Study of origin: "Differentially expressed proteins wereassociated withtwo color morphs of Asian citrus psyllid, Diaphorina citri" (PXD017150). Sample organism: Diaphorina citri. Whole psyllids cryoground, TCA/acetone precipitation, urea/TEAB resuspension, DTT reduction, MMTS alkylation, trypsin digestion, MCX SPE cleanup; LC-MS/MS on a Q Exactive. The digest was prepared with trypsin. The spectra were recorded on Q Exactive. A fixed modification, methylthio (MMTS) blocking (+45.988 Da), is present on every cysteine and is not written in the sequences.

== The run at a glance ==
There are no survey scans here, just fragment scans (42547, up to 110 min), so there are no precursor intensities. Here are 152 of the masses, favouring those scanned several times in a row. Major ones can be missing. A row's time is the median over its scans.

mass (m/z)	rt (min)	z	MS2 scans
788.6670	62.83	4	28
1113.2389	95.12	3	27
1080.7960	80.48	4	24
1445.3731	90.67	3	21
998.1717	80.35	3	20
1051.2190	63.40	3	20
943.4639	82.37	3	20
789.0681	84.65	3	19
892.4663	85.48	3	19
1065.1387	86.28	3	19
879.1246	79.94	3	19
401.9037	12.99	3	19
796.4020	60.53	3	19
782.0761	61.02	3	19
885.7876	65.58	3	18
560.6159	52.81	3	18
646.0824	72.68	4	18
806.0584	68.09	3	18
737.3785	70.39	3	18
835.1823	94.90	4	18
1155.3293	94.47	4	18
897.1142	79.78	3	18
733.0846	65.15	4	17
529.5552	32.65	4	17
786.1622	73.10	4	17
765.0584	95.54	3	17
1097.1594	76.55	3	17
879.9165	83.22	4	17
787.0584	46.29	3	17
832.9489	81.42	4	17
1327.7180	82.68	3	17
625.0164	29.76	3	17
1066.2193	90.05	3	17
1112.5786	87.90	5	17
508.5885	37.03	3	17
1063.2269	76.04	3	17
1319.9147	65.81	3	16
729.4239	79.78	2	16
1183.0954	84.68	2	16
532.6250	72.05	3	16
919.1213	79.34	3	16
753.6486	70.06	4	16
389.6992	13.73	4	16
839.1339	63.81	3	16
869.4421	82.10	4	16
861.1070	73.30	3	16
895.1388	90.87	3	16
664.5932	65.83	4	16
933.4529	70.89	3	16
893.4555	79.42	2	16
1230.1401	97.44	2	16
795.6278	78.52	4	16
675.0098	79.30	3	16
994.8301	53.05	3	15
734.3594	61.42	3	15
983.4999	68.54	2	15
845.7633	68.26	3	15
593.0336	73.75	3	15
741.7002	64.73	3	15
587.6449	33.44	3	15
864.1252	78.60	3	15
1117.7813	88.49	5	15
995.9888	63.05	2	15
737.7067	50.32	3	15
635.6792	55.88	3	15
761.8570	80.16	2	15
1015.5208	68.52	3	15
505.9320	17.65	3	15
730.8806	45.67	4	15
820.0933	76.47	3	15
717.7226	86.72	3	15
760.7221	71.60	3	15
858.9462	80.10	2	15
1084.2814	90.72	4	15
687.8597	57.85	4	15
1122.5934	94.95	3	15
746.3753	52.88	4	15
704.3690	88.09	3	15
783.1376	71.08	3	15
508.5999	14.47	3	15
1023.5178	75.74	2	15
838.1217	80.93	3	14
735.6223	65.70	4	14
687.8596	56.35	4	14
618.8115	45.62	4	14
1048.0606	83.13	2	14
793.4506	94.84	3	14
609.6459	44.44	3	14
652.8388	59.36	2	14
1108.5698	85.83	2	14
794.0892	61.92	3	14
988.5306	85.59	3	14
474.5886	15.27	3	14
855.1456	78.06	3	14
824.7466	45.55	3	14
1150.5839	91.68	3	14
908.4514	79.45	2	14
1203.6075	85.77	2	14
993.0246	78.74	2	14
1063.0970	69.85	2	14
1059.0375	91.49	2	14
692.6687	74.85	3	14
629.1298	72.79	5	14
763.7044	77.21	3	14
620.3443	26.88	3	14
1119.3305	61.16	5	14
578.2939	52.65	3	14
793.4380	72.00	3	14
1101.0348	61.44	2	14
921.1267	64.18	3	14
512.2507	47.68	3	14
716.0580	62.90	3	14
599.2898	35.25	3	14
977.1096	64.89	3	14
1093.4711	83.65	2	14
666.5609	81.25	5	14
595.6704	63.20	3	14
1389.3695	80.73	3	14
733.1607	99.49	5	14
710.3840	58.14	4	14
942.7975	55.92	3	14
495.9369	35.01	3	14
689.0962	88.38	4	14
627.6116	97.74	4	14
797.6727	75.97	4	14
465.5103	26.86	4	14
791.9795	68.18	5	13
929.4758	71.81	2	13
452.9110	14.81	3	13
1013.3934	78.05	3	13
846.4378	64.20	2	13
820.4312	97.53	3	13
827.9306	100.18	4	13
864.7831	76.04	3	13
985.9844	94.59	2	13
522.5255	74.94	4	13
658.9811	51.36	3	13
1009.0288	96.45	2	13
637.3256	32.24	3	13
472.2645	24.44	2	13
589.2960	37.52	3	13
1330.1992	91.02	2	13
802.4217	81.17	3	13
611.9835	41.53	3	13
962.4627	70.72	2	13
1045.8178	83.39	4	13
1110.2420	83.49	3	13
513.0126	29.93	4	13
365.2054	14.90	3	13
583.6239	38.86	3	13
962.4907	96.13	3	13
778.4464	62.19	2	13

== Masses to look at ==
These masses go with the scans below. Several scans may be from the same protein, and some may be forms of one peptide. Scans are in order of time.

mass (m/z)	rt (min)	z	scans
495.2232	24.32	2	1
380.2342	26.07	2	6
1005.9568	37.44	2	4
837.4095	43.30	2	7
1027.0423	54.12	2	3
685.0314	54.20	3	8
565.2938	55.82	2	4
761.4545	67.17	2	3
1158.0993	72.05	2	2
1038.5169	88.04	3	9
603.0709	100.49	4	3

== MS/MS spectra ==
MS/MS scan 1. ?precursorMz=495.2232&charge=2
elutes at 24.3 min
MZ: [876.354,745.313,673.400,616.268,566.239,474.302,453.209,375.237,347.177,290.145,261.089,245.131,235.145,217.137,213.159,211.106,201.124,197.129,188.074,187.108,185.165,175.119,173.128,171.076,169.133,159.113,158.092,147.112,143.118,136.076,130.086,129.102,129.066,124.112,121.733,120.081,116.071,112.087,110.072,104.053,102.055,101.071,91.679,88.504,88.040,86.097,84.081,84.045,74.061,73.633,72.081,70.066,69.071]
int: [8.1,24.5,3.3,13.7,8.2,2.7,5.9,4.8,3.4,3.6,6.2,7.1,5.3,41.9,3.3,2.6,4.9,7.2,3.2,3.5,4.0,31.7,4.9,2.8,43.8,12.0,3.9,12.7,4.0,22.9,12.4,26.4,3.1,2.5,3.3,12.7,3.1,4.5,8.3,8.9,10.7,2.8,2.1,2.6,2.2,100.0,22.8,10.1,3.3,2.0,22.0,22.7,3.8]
Top hit: IMEYYDR [0.99]
Protein: V-type proton ATPase subunit E-like (LOC103523463, A0A1S3DRL7)
Peak assignments: immonium E-H2O 84.045; immonium L/I 86.097; immonium D 88.040; immonium E 102.055; immonium M 104.053; immonium R-NH3 112.087; immonium Y 136.076; y1-NH3 158.092; y1 175.119; a2 217.137; b2 245.131; internal ME 261.089; y2 290.145; y3 453.209; y4 616.268; y5 745.313; y6 876.354

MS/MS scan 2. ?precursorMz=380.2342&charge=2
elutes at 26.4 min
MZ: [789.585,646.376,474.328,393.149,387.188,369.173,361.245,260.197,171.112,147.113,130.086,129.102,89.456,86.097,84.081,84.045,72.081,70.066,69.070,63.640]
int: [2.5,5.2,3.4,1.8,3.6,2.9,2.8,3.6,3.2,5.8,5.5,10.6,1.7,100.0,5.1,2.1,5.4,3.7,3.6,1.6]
Top hit: IGDLTIK [0.95]
Protein: Phenoloxidase 1-like (LOC103508125, A0A1S3CZ88)
Peak assignments: immonium K-NH3 84.081; immonium L/I 86.097; y1-H2O 129.102; y1-NH3 130.086; y1 147.113; b2 171.112; y2 260.197; y3 361.245; internal GDLT 387.188; y4 474.328; y6 646.376

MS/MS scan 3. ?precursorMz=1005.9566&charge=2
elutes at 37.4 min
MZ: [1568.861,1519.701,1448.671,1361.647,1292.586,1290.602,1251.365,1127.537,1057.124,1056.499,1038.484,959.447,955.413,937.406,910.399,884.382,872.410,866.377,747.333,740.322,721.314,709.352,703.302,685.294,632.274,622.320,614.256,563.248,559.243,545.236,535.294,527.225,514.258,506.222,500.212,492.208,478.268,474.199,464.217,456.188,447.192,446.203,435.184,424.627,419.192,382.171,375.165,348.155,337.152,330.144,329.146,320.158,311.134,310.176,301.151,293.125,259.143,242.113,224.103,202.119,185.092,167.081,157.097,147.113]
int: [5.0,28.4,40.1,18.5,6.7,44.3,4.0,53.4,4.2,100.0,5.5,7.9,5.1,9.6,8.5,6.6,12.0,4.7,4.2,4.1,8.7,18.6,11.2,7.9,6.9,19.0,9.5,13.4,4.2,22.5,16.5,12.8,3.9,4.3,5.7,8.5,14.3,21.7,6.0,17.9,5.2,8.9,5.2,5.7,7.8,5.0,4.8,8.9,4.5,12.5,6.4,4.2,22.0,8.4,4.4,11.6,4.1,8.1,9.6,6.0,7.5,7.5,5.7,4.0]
Top hit: SGPSYASAYAPSYSSGPAYK [0.98]
Protein: DNA-directed RNA polymerase II subunit RPB1-like (LOC103520198, A0A1S3DK34)
Peak assignments: y1 147.113; internal PS-CO 157.097; internal PS-H2O 167.081; internal PS 185.092; b3-H2O 224.103; b3 242.113; a4 301.151; y2 310.176; b4-H2O 311.134; b4 329.146; internal PSY-H2O 330.144; internal PSY 348.155; internal PSYA 419.192; internal PSYS 435.184; a5 464.217; b5-H2O 474.199; y4 478.268; b5 492.208; internal PSYAS 506.222; y5 535.294; b6-H2O 545.236; b6 563.248; y6 622.320; b7-H2O 632.274; b8-H2O 703.302; y7 709.352; b8 721.314; b9-H2O 866.377; y8 872.410; b9 884.382; b10-H2O 937.406; b10 955.413; y9 959.447; y10-H2O 1038.484; y10 1056.499; y11 1127.537; y12 1290.602; y13 1361.647; y14 1448.671; y15 1519.701

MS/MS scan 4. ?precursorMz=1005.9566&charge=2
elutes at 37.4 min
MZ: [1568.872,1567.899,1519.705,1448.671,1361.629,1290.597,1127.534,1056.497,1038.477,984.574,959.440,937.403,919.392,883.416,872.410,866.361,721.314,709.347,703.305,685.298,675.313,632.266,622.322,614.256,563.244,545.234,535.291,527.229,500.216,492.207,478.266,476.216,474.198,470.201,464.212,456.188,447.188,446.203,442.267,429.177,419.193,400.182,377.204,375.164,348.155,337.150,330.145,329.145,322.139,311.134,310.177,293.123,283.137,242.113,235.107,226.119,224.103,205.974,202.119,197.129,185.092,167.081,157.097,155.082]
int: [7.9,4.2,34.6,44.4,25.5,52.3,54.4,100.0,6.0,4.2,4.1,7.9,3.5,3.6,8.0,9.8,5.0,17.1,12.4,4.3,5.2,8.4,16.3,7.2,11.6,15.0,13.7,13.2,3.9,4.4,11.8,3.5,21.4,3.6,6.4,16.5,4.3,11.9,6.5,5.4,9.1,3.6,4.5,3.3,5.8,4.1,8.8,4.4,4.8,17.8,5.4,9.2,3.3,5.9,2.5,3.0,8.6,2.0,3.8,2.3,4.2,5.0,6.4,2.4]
Same precursor as scan 3 and at about the same time. Shared peaks include that scan's y8, y9, y10, y11, y12, y13, y14 and y15.
Top hit: SGPSYASAYAPSYSSGPAYK [0.98]
Protein: DNA-directed RNA polymerase II subunit RPB1-like (LOC103520198, A0A1S3DK34)
Peak assignments: internal GP 155.082; internal PS-CO 157.097; internal PS-H2O 167.081; internal PS 185.092; b3-H2O 224.103; internal GPA 226.119; internal YA 235.107; b3 242.113; y2 310.177; b4-H2O 311.134; internal SYA 322.139; b4 329.145; internal PSY-H2O 330.145; internal PSY 348.155; internal PSYA 419.193; a5 464.212; b5-H2O 474.198; y4 478.266; b5 492.207; y5 535.291; b6-H2O 545.234; b6 563.244; y6 622.322; b7-H2O 632.266; b8-H2O 703.305; y7 709.347; b8 721.314; b9-H2O 866.361; y8 872.410; b10-H2O 937.403; y9 959.440; y10-H2O 1038.477; y10 1056.497; y11 1127.534; y12 1290.597; y13 1361.629; y14 1448.671; y15 1519.705

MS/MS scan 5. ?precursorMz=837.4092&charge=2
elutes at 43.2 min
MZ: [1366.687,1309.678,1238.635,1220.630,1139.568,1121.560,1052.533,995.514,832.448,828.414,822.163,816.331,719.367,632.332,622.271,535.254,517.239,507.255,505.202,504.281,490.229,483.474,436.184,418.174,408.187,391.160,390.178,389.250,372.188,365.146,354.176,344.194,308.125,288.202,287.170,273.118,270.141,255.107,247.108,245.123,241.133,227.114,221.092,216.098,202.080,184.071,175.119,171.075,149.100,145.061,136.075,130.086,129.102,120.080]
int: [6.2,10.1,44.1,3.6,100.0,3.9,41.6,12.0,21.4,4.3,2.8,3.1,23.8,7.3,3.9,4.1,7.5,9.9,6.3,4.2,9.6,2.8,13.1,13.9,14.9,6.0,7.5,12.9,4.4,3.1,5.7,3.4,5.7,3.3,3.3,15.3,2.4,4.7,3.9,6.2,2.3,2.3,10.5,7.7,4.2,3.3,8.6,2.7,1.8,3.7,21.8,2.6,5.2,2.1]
Top hit: YGSGAVSGYLSQDTLR [0.99]
Protein: Phenoloxidase 1-like (LOC103508125, A0A1S3CZ88)
Peak assignments: immonium Y 136.075; internal GS 145.061; y1 175.119; internal GSG-H2O 184.071; internal GSG 202.080; internal SQ 216.098; b2 221.092; internal GSGA 273.118; y2 288.202; b3 308.125; b4 365.146; y3 389.250; a5 408.187; b5-H2O 418.174; b5 436.184; y4 504.281; a6 507.255; b6-H2O 517.239; b6 535.254; y5 632.332; y6 719.367; precursor-H2O²⁺ 828.414; y7 832.448; y8 995.514; y9 1052.533; y10-H2O 1121.560; y10 1139.568; y11-H2O 1220.630; y11 1238.635; y12 1309.678; y13 1366.687

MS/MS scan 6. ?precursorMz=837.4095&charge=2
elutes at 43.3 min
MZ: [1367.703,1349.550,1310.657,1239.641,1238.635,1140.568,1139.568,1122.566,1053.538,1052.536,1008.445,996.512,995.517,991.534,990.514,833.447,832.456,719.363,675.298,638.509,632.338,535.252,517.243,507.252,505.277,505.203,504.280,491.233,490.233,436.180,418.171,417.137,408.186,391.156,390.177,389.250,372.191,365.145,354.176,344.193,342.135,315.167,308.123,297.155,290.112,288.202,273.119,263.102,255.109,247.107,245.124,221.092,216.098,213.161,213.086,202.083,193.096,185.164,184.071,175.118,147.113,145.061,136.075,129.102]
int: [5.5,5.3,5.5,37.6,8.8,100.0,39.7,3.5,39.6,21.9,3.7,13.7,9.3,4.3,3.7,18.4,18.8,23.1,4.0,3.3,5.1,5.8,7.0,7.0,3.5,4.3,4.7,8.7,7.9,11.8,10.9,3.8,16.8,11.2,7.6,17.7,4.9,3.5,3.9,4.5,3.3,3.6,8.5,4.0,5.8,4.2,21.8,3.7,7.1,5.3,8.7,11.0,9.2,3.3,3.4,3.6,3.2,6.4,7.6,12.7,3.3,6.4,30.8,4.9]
Same precursor as scan 5 and at about the same time. The peaks in common include scan 5's y4, y5, y6, y7, y8, y9, y10 and y11.
Top hit: YGSGAVSGYLSQDTLR [0.99]
Protein: Phenoloxidase 1-like (LOC103508125, A0A1S3CZ88)
Peak assignments: immonium Y 136.075; y1 175.118; internal GSG-H2O 184.071; a2 193.096; internal GSG 202.083; internal SGA 216.098; b2 221.092; internal GSGA 273.119; y2 288.202; b3-H2O 290.112; b3 308.123; internal SGAV 315.167; b4 365.145; y3 389.250; a5 408.186; b5-H2O 418.171; b5 436.180; y4 504.280; a6 507.252; b6-H2O 517.243; b6 535.252; y5 632.338; y6 719.363; y7 832.456; y8 995.517; y9 1052.536; y10 1139.568; y11 1238.635

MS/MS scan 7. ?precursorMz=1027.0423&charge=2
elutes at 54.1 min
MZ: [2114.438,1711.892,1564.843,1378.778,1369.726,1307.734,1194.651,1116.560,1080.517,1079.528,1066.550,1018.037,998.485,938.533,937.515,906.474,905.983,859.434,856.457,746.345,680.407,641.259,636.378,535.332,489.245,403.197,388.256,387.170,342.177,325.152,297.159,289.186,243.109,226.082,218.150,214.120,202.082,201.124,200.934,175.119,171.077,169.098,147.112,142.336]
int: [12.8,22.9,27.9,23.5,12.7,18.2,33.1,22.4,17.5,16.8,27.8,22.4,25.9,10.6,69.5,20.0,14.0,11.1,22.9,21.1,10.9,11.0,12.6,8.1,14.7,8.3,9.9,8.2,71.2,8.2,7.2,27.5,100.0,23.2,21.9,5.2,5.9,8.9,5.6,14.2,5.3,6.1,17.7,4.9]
Top hit: NQVFGEAIKEPGFTFVAAK [0.99]
Protein: Phenoloxidase 1-like (LOC103508125, A0A1S3CZ88)
Peak assignments: y1 147.112; y2-NH3 201.124; y2 218.150; b2-NH3 226.082; b2 243.109; y3 289.186; b3-NH3 325.152; b3 342.177; y4 388.256; internal PGFT 403.197; b4 489.245; y6 636.378; b7 746.345; y16²⁺ 856.457; b8 859.434; y17²⁺ 905.983; y9 937.515; precursor-H2O²⁺ 1018.037; y10 1066.550; b10 1116.560; y11 1194.651; y12 1307.734; y13 1378.778; y15 1564.843; y16 1711.892

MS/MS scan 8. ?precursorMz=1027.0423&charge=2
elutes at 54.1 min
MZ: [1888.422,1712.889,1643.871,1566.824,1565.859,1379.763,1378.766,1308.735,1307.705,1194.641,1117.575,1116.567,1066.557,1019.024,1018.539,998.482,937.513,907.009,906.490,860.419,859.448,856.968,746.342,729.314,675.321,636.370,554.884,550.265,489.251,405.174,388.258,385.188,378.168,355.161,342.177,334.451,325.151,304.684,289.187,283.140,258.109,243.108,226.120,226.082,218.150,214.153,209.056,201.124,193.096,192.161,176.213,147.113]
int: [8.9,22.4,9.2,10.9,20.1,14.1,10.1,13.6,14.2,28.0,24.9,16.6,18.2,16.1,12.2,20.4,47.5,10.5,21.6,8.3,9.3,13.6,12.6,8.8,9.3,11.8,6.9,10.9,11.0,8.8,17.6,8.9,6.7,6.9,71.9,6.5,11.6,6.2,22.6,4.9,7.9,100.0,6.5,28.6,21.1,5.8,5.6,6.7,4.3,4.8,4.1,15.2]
The same precursor as scan 7 and at about the same time. Shared peaks include that scan's y2, y3, y4, y6, y9, y10, y11 and y13.
Top hit: NQVFGEAIKEPGFTFVAAK [0.99]
Protein: Phenoloxidase 1-like (LOC103508125, A0A1S3CZ88)
Peak assignments: y1 147.113; y2-NH3 201.124; y2 218.150; b2-NH3 226.082; b2 243.108; internal GEA 258.109; y3 289.187; b3-NH3 325.151; b3 342.177; y4 388.258; internal FGEA 405.174; b4 489.251; internal PGFTF 550.265; y6 636.370; b7-NH3 729.314; b7 746.342; y9 937.513; precursor-NH3²⁺ 1018.539; y10 1066.557; b10 1116.567; y11 1194.641; y13 1378.766; y13 M+1 1379.763

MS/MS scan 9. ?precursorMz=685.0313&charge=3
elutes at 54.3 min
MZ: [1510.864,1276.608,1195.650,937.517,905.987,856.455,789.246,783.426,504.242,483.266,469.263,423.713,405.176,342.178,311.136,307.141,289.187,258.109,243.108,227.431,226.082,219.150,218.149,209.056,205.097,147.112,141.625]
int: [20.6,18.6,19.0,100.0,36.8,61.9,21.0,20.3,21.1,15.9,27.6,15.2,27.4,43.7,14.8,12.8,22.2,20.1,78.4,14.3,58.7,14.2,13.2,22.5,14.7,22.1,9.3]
The same neutral mass as scan 7, at another charge and at about the same time. The peaks in common include that scan's b2, b3, y1, y2, y3, y9, y16²⁺ and y17²⁺.
Top hit: NQVFGEAIKEPGFTFVAAK [0.90]
Protein: Phenoloxidase 1-like (LOC103508125, A0A1S3CZ88)
Peak assignments: y1 147.112; internal FG 205.097; y2 218.149; b2-NH3 226.082; b2 243.108; internal GEA 258.109; y3 289.187; b3 342.178; internal FGEA 405.176; y9²⁺ 469.263; y16²⁺ 856.455; y17²⁺ 905.987; y9 937.517

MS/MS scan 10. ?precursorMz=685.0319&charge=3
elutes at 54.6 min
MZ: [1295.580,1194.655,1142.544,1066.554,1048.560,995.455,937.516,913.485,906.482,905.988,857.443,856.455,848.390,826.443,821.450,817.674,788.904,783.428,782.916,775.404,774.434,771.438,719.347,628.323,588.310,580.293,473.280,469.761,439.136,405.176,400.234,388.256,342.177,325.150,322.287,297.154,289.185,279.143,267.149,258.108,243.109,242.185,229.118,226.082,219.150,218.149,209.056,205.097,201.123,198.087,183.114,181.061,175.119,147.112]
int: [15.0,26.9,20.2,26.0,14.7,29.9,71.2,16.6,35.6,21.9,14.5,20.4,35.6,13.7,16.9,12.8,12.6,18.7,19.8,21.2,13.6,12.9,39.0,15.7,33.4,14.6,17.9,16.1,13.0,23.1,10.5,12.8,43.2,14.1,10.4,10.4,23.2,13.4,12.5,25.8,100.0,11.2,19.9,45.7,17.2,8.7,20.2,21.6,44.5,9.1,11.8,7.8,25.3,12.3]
The same precursor as scan 9 and at about the same time. Recurring here: that scan's b2, b3, y1, y2, y3, y9, y16²⁺ and y17²⁺.
Top hit: NQVFGEAIKEPGFTFVAAK [0.99]
Protein: Phenoloxidase 1-like (LOC103508125, A0A1S3CZ88)
Peak assignments: y1 147.112; y2-NH3 201.123; internal FG 205.097; y2 218.149; b2-NH3 226.082; internal IK 242.185; b2 243.109; internal GEA 258.108; y3 289.185; b3-NH3 325.150; b3 342.177; y4 388.256; internal FGEA 405.176; y15²⁺ 782.916; y7 783.428; y16²⁺ 856.455; y17²⁺ 905.988; y17²⁺ M+1 906.482; y9 937.516; y10 1066.554; y11 1194.655

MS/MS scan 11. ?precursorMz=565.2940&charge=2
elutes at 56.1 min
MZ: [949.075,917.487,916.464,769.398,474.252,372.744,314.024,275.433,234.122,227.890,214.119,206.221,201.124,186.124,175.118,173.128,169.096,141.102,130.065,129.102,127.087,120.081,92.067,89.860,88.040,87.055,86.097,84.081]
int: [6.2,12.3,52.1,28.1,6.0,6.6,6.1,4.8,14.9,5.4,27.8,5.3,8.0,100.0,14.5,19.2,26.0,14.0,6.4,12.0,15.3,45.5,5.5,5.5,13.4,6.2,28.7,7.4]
Top hit: NVFGFYLNR [0.90]
Protein: Phenoloxidase 1-like (LOC103508125, A0A1S3CZ88)
Peak assignments: immonium L/I 86.097; a1 87.055; immonium F 120.081; y1 175.118; a2 186.124; b2 214.119; y6 769.398; y7 916.464

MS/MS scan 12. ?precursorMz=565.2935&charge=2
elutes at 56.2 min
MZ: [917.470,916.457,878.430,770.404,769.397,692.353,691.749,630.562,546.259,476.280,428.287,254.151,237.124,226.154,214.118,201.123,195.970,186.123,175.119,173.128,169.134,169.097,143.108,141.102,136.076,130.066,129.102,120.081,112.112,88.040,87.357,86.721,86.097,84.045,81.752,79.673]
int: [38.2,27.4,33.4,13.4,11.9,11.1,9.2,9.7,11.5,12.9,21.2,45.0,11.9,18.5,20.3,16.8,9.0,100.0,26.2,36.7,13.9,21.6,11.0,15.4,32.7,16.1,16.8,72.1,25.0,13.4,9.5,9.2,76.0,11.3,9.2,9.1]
The same precursor as scan 11 and at about the same time. The peaks in common include scan 11's b2, y1, y6 and y7.
Top hit: NVFGFYLNR [0.90]
Protein: Phenoloxidase 1-like (LOC103508125, A0A1S3CZ88)
Peak assignments: immonium L/I 86.097; immonium F 120.081; immonium Y 136.076; y1 175.119; a2 186.123; b2 214.118; y6 769.397; y7 916.457

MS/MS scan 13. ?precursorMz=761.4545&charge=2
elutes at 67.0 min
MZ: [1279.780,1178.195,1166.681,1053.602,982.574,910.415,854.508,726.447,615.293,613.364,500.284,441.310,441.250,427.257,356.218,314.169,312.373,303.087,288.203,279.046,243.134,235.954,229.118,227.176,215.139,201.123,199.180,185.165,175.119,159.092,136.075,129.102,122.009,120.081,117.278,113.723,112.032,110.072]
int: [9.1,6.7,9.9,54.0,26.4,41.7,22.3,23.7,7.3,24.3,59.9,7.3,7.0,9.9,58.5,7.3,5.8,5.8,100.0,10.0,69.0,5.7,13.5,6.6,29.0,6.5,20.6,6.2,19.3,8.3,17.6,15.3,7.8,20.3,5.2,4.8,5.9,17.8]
Top hit: LELIAQQIIPDIR [0.99]
Protein: V-type proton ATPase subunit E-like (LOC103523463, A0A1S3DRL7)
Peak assignments: y1 175.119; internal LI-CO 199.180; internal DI-CO 201.123; a2 215.139; internal LI 227.176; internal DI 229.118; b2 243.134; y2 288.203; b3 356.218; internal ELIA 427.257; y4 500.284; y5 613.364; y6 726.447; y7 854.508; y8 982.574; y9 1053.602; y10 1166.681; y11 1279.780

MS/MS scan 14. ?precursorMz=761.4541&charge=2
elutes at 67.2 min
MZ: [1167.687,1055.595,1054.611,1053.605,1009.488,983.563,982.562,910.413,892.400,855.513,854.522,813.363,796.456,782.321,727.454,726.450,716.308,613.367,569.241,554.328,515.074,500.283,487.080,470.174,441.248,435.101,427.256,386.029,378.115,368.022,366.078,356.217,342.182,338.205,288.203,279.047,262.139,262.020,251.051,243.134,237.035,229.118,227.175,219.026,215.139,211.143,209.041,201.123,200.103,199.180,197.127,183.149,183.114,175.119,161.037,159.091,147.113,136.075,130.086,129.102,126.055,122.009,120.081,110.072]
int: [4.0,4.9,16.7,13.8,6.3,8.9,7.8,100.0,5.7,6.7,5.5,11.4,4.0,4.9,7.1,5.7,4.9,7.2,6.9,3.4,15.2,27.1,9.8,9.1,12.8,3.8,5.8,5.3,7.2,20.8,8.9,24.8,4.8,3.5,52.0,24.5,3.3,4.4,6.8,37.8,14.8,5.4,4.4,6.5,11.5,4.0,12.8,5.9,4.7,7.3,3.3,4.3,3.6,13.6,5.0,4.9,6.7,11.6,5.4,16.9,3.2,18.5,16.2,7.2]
Same precursor as scan 13 and at about the same time. Shared peaks include scan 13's b3, y1, y2, y4, y5, y6, y8 and y9.
Top hit: LELIAQQIIPDIR [0.99]
Protein: V-type proton ATPase subunit E-like (LOC103523463, A0A1S3DRL7)
Peak assignments: y1 175.119; a2 215.139; b2 243.134; y2 288.203; b3-H2O 338.205; b3 356.217; internal ELIA 427.256; internal IAQQ 441.248; y4 500.283; y5 613.367; y6 726.450; b7 796.456; y8 982.562; y8 M+1 983.563; y9 1053.605; y9 M+1 1054.611

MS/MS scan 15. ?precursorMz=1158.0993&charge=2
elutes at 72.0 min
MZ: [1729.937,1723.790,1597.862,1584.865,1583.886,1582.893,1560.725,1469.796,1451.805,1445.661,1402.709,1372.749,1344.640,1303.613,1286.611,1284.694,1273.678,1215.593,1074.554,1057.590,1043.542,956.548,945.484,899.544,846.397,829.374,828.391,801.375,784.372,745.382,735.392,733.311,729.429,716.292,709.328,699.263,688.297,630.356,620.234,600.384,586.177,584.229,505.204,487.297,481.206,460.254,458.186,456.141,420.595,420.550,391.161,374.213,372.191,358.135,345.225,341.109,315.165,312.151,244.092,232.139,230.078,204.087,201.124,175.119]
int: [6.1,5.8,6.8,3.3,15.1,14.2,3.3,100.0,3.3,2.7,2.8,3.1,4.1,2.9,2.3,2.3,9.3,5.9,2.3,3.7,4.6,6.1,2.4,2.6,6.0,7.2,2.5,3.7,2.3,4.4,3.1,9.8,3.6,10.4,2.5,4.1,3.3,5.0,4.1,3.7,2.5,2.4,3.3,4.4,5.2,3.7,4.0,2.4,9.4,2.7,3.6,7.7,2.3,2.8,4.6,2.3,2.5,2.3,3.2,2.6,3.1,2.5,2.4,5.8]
Top hit: LDNDQFLPVDTTGGIELLAQR [0.99]
Protein: V-type proton ATPase subunit E-like (LOC103523463, A0A1S3DRL7)
Peak assignments: y1 175.119; a2 201.124; internal DN 230.078; internal DQ 244.092; a3 315.165; internal NDQ 358.135; y3 374.213; internal DQF 391.161; b4 458.186; y4 487.297; internal NDQF 505.204; y5 600.384; b6-NH3 716.292; y6 729.429; b6 733.311; y14²⁺ 735.392; b7-H2O 828.391; b7-NH3 829.374; b7 846.397; y8 899.544; y9 956.548; y10 1057.590; y12 1273.678; y13 1372.749; y14-H2O 1451.805; y14 1469.796; y15 1582.893; y15 M+1 1583.886; y16 1729.937

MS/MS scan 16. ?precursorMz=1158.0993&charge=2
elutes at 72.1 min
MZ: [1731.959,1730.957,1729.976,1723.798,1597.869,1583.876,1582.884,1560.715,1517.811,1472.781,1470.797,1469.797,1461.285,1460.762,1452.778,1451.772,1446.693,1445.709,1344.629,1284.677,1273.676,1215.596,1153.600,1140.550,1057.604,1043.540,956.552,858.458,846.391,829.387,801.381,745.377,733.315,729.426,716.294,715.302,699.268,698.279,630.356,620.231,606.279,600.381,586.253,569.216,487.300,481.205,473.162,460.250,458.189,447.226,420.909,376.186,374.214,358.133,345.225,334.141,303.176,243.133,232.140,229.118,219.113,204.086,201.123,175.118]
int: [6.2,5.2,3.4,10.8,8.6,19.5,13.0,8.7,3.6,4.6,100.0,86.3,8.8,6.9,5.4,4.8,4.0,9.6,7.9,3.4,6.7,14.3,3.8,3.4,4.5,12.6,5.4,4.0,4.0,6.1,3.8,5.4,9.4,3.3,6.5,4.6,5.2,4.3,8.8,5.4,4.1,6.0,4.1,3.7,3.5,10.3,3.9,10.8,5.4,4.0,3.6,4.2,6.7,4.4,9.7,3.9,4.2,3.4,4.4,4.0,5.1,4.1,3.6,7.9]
The same precursor as scan 15 and at about the same time. Shared peaks include that scan's y4, y5, y6, y9, y10, y12, y14 and y15.
Top hit: LDNDQFLPVDTTGGIELLAQR [0.99]
Protein: V-type proton ATPase subunit E-like (LOC103523463, A0A1S3DRL7)
Peak assignments: y1 175.118; a2 201.123; b2 229.118; y2 303.176; y3 374.214; b4 458.189; internal DNDQ 473.162; y4 487.300; b5-NH3 569.216; b5 586.253; y5 600.381; b6-H2O 715.302; b6-NH3 716.294; y6 729.426; b6 733.315; b7 846.391; y9 956.552; y10 1057.604; y12 1273.676; y14-H2O 1451.772; y14-NH3 1452.778; y14 1469.797; y14 M+1 1470.797; y15 1582.884; y15 M+1 1583.876; y16 1729.976

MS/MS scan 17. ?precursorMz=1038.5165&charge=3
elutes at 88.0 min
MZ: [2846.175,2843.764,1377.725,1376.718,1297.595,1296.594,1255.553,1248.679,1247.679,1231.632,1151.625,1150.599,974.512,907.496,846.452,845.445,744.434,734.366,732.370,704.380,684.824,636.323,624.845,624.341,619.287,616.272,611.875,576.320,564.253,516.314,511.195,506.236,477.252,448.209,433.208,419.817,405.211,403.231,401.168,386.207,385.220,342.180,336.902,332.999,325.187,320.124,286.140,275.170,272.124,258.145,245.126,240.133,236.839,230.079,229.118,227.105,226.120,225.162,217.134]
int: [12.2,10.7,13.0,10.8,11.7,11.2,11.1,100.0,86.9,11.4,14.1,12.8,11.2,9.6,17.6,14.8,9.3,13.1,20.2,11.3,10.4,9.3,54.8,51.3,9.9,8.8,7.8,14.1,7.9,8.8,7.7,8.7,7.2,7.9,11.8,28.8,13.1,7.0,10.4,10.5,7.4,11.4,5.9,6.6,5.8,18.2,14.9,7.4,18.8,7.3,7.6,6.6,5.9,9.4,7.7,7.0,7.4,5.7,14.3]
Top hit: FDGILGMGYDNIAVDGVEPPFYNIIQQK [0.90]
Protein: Phenoloxidase 1-like (LOC103508125, A0A1S3CZ88)
Peak assignments: y2-NH3 258.145; internal VDG 272.124; y2 275.170; internal DGI 286.140; b3 320.124; internal PPF 342.180; y3-H2O 385.220; y3-NH3 386.207; internal DGVE 401.168; y3 403.231; a4 405.211; b4 433.208; y4 516.314; internal PPFYN 619.287; y10²⁺ 624.341; y10²⁺ M+1 624.845; internal PPFYNI 732.370; y10 1247.679; y10 M+1 1248.679; b12 1296.594; b12 M+1 1297.595; y11 1376.718; y11 M+1 1377.725

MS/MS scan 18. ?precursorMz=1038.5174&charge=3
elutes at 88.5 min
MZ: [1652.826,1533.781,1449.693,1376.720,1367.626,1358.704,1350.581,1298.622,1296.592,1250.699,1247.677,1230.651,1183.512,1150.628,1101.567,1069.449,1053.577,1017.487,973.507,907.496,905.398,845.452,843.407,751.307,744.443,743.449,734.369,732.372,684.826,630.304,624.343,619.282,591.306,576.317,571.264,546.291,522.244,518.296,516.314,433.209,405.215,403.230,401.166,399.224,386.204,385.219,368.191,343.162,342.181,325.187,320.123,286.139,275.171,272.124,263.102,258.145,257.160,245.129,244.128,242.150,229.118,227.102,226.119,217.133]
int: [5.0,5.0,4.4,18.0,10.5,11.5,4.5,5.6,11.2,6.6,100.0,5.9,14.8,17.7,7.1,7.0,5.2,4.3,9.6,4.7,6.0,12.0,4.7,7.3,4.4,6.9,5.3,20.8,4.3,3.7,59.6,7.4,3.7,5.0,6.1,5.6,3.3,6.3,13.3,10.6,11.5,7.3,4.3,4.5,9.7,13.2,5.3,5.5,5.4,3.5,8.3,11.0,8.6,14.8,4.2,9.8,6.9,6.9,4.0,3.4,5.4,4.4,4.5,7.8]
Same precursor as scan 17 and at about the same time. Shared peaks include that scan's b4, b12, y2, y3, y4, y10, y10²⁺ and y11.
Top hit: FDGILGMGYDNIAVDGVEPPFYNIIQQK [0.99]
Protein: Phenoloxidase 1-like (LOC103508125, A0A1S3CZ88)
Peak assignments: internal PF-CO 217.133; internal EP 227.102; internal VE 229.118; internal IQ 242.150; internal PF 245.129; y2-H2O 257.160; y2-NH3 258.145; b2 263.102; internal VDG 272.124; y2 275.171; internal DGI 286.139; b3 320.123; internal PPF 342.181; internal DNI 343.162; y3-H2O 385.219; y3-NH3 386.204; internal DGIL 399.224; internal DGVE 401.166; y3 403.230; a4 405.215; b4 433.209; y4 516.314; a5 518.296; b5 546.291; y10²⁺ 624.343; internal PPFYNI 732.372; y6 743.449; y8 1053.577; y9 1150.628; b11 1183.512; y10-NH3 1230.651; y10 1247.677; b12 1296.592; y11-H2O 1358.704; b13 1367.626; y11 1376.720

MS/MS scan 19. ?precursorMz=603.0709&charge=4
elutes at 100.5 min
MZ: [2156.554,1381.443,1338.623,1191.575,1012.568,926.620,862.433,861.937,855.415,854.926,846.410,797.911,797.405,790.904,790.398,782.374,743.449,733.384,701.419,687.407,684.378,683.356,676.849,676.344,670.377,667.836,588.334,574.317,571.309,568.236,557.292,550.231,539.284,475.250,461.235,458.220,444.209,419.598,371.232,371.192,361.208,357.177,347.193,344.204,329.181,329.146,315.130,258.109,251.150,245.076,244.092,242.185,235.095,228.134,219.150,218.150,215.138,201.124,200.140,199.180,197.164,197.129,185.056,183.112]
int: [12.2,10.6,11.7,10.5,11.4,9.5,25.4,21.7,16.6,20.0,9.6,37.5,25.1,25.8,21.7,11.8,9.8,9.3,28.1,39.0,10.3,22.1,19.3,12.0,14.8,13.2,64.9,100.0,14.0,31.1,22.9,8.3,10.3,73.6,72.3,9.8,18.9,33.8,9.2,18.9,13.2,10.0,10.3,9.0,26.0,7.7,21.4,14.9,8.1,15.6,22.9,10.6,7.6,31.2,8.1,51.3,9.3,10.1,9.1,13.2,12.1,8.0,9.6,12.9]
Top hit: unidentified

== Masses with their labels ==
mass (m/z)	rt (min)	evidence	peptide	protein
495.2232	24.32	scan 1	IMEYYDR	V-type proton ATPase subunit E-like (A0A1S3DRL7)
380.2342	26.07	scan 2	IGDLTIK	Phenoloxidase 1-like (A0A1S3CZ88)
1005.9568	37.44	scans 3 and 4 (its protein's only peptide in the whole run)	SGPSYASAYAPSYSSGPAYK	DNA-directed RNA polymerase II subunit RPB1-like (A0A1S3DK34) (rests on one peptide)
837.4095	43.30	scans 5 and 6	YGSGAVSGYLSQDTLR	Phenoloxidase 1-like (A0A1S3CZ88)
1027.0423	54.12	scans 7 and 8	NQVFGEAIKEPGFTFVAAK	Phenoloxidase 1-like (A0A1S3CZ88)
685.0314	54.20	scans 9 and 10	NQVFGEAIKEPGFTFVAAK	Phenoloxidase 1-like (A0A1S3CZ88)
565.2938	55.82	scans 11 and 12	NVFGFYLNR	Phenoloxidase 1-like (A0A1S3CZ88)
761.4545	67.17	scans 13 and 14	LELIAQQIIPDIR	V-type proton ATPase subunit E-like (A0A1S3DRL7)
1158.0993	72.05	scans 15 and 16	LDNDQFLPVDTTGGIELLAQR	V-type proton ATPase subunit E-like (A0A1S3DRL7)
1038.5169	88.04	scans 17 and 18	FDGILGMGYDNIAVDGVEPPFYNIIQQK	Phenoloxidase 1-like (A0A1S3CZ88)
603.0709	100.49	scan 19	unassigned	-

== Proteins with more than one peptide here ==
- Scans 1, 13, 14, 15 and 16: 3 peptides of V-type proton ATPase subunit E-like (LOC103523463, A0A1S3DRL7). These scans cover residues 53-59, 167-187 and 200-212 of its 226 residues.
- Scans 2, 5, 6, 7, 8, 9, 10, 11, 12, 17 and 18: 5 peptides of Phenoloxidase 1-like (LOC103508125, A0A1S3CZ88). These scans cover residues 137-159, 183-229 and 234-242 of its 681 residues.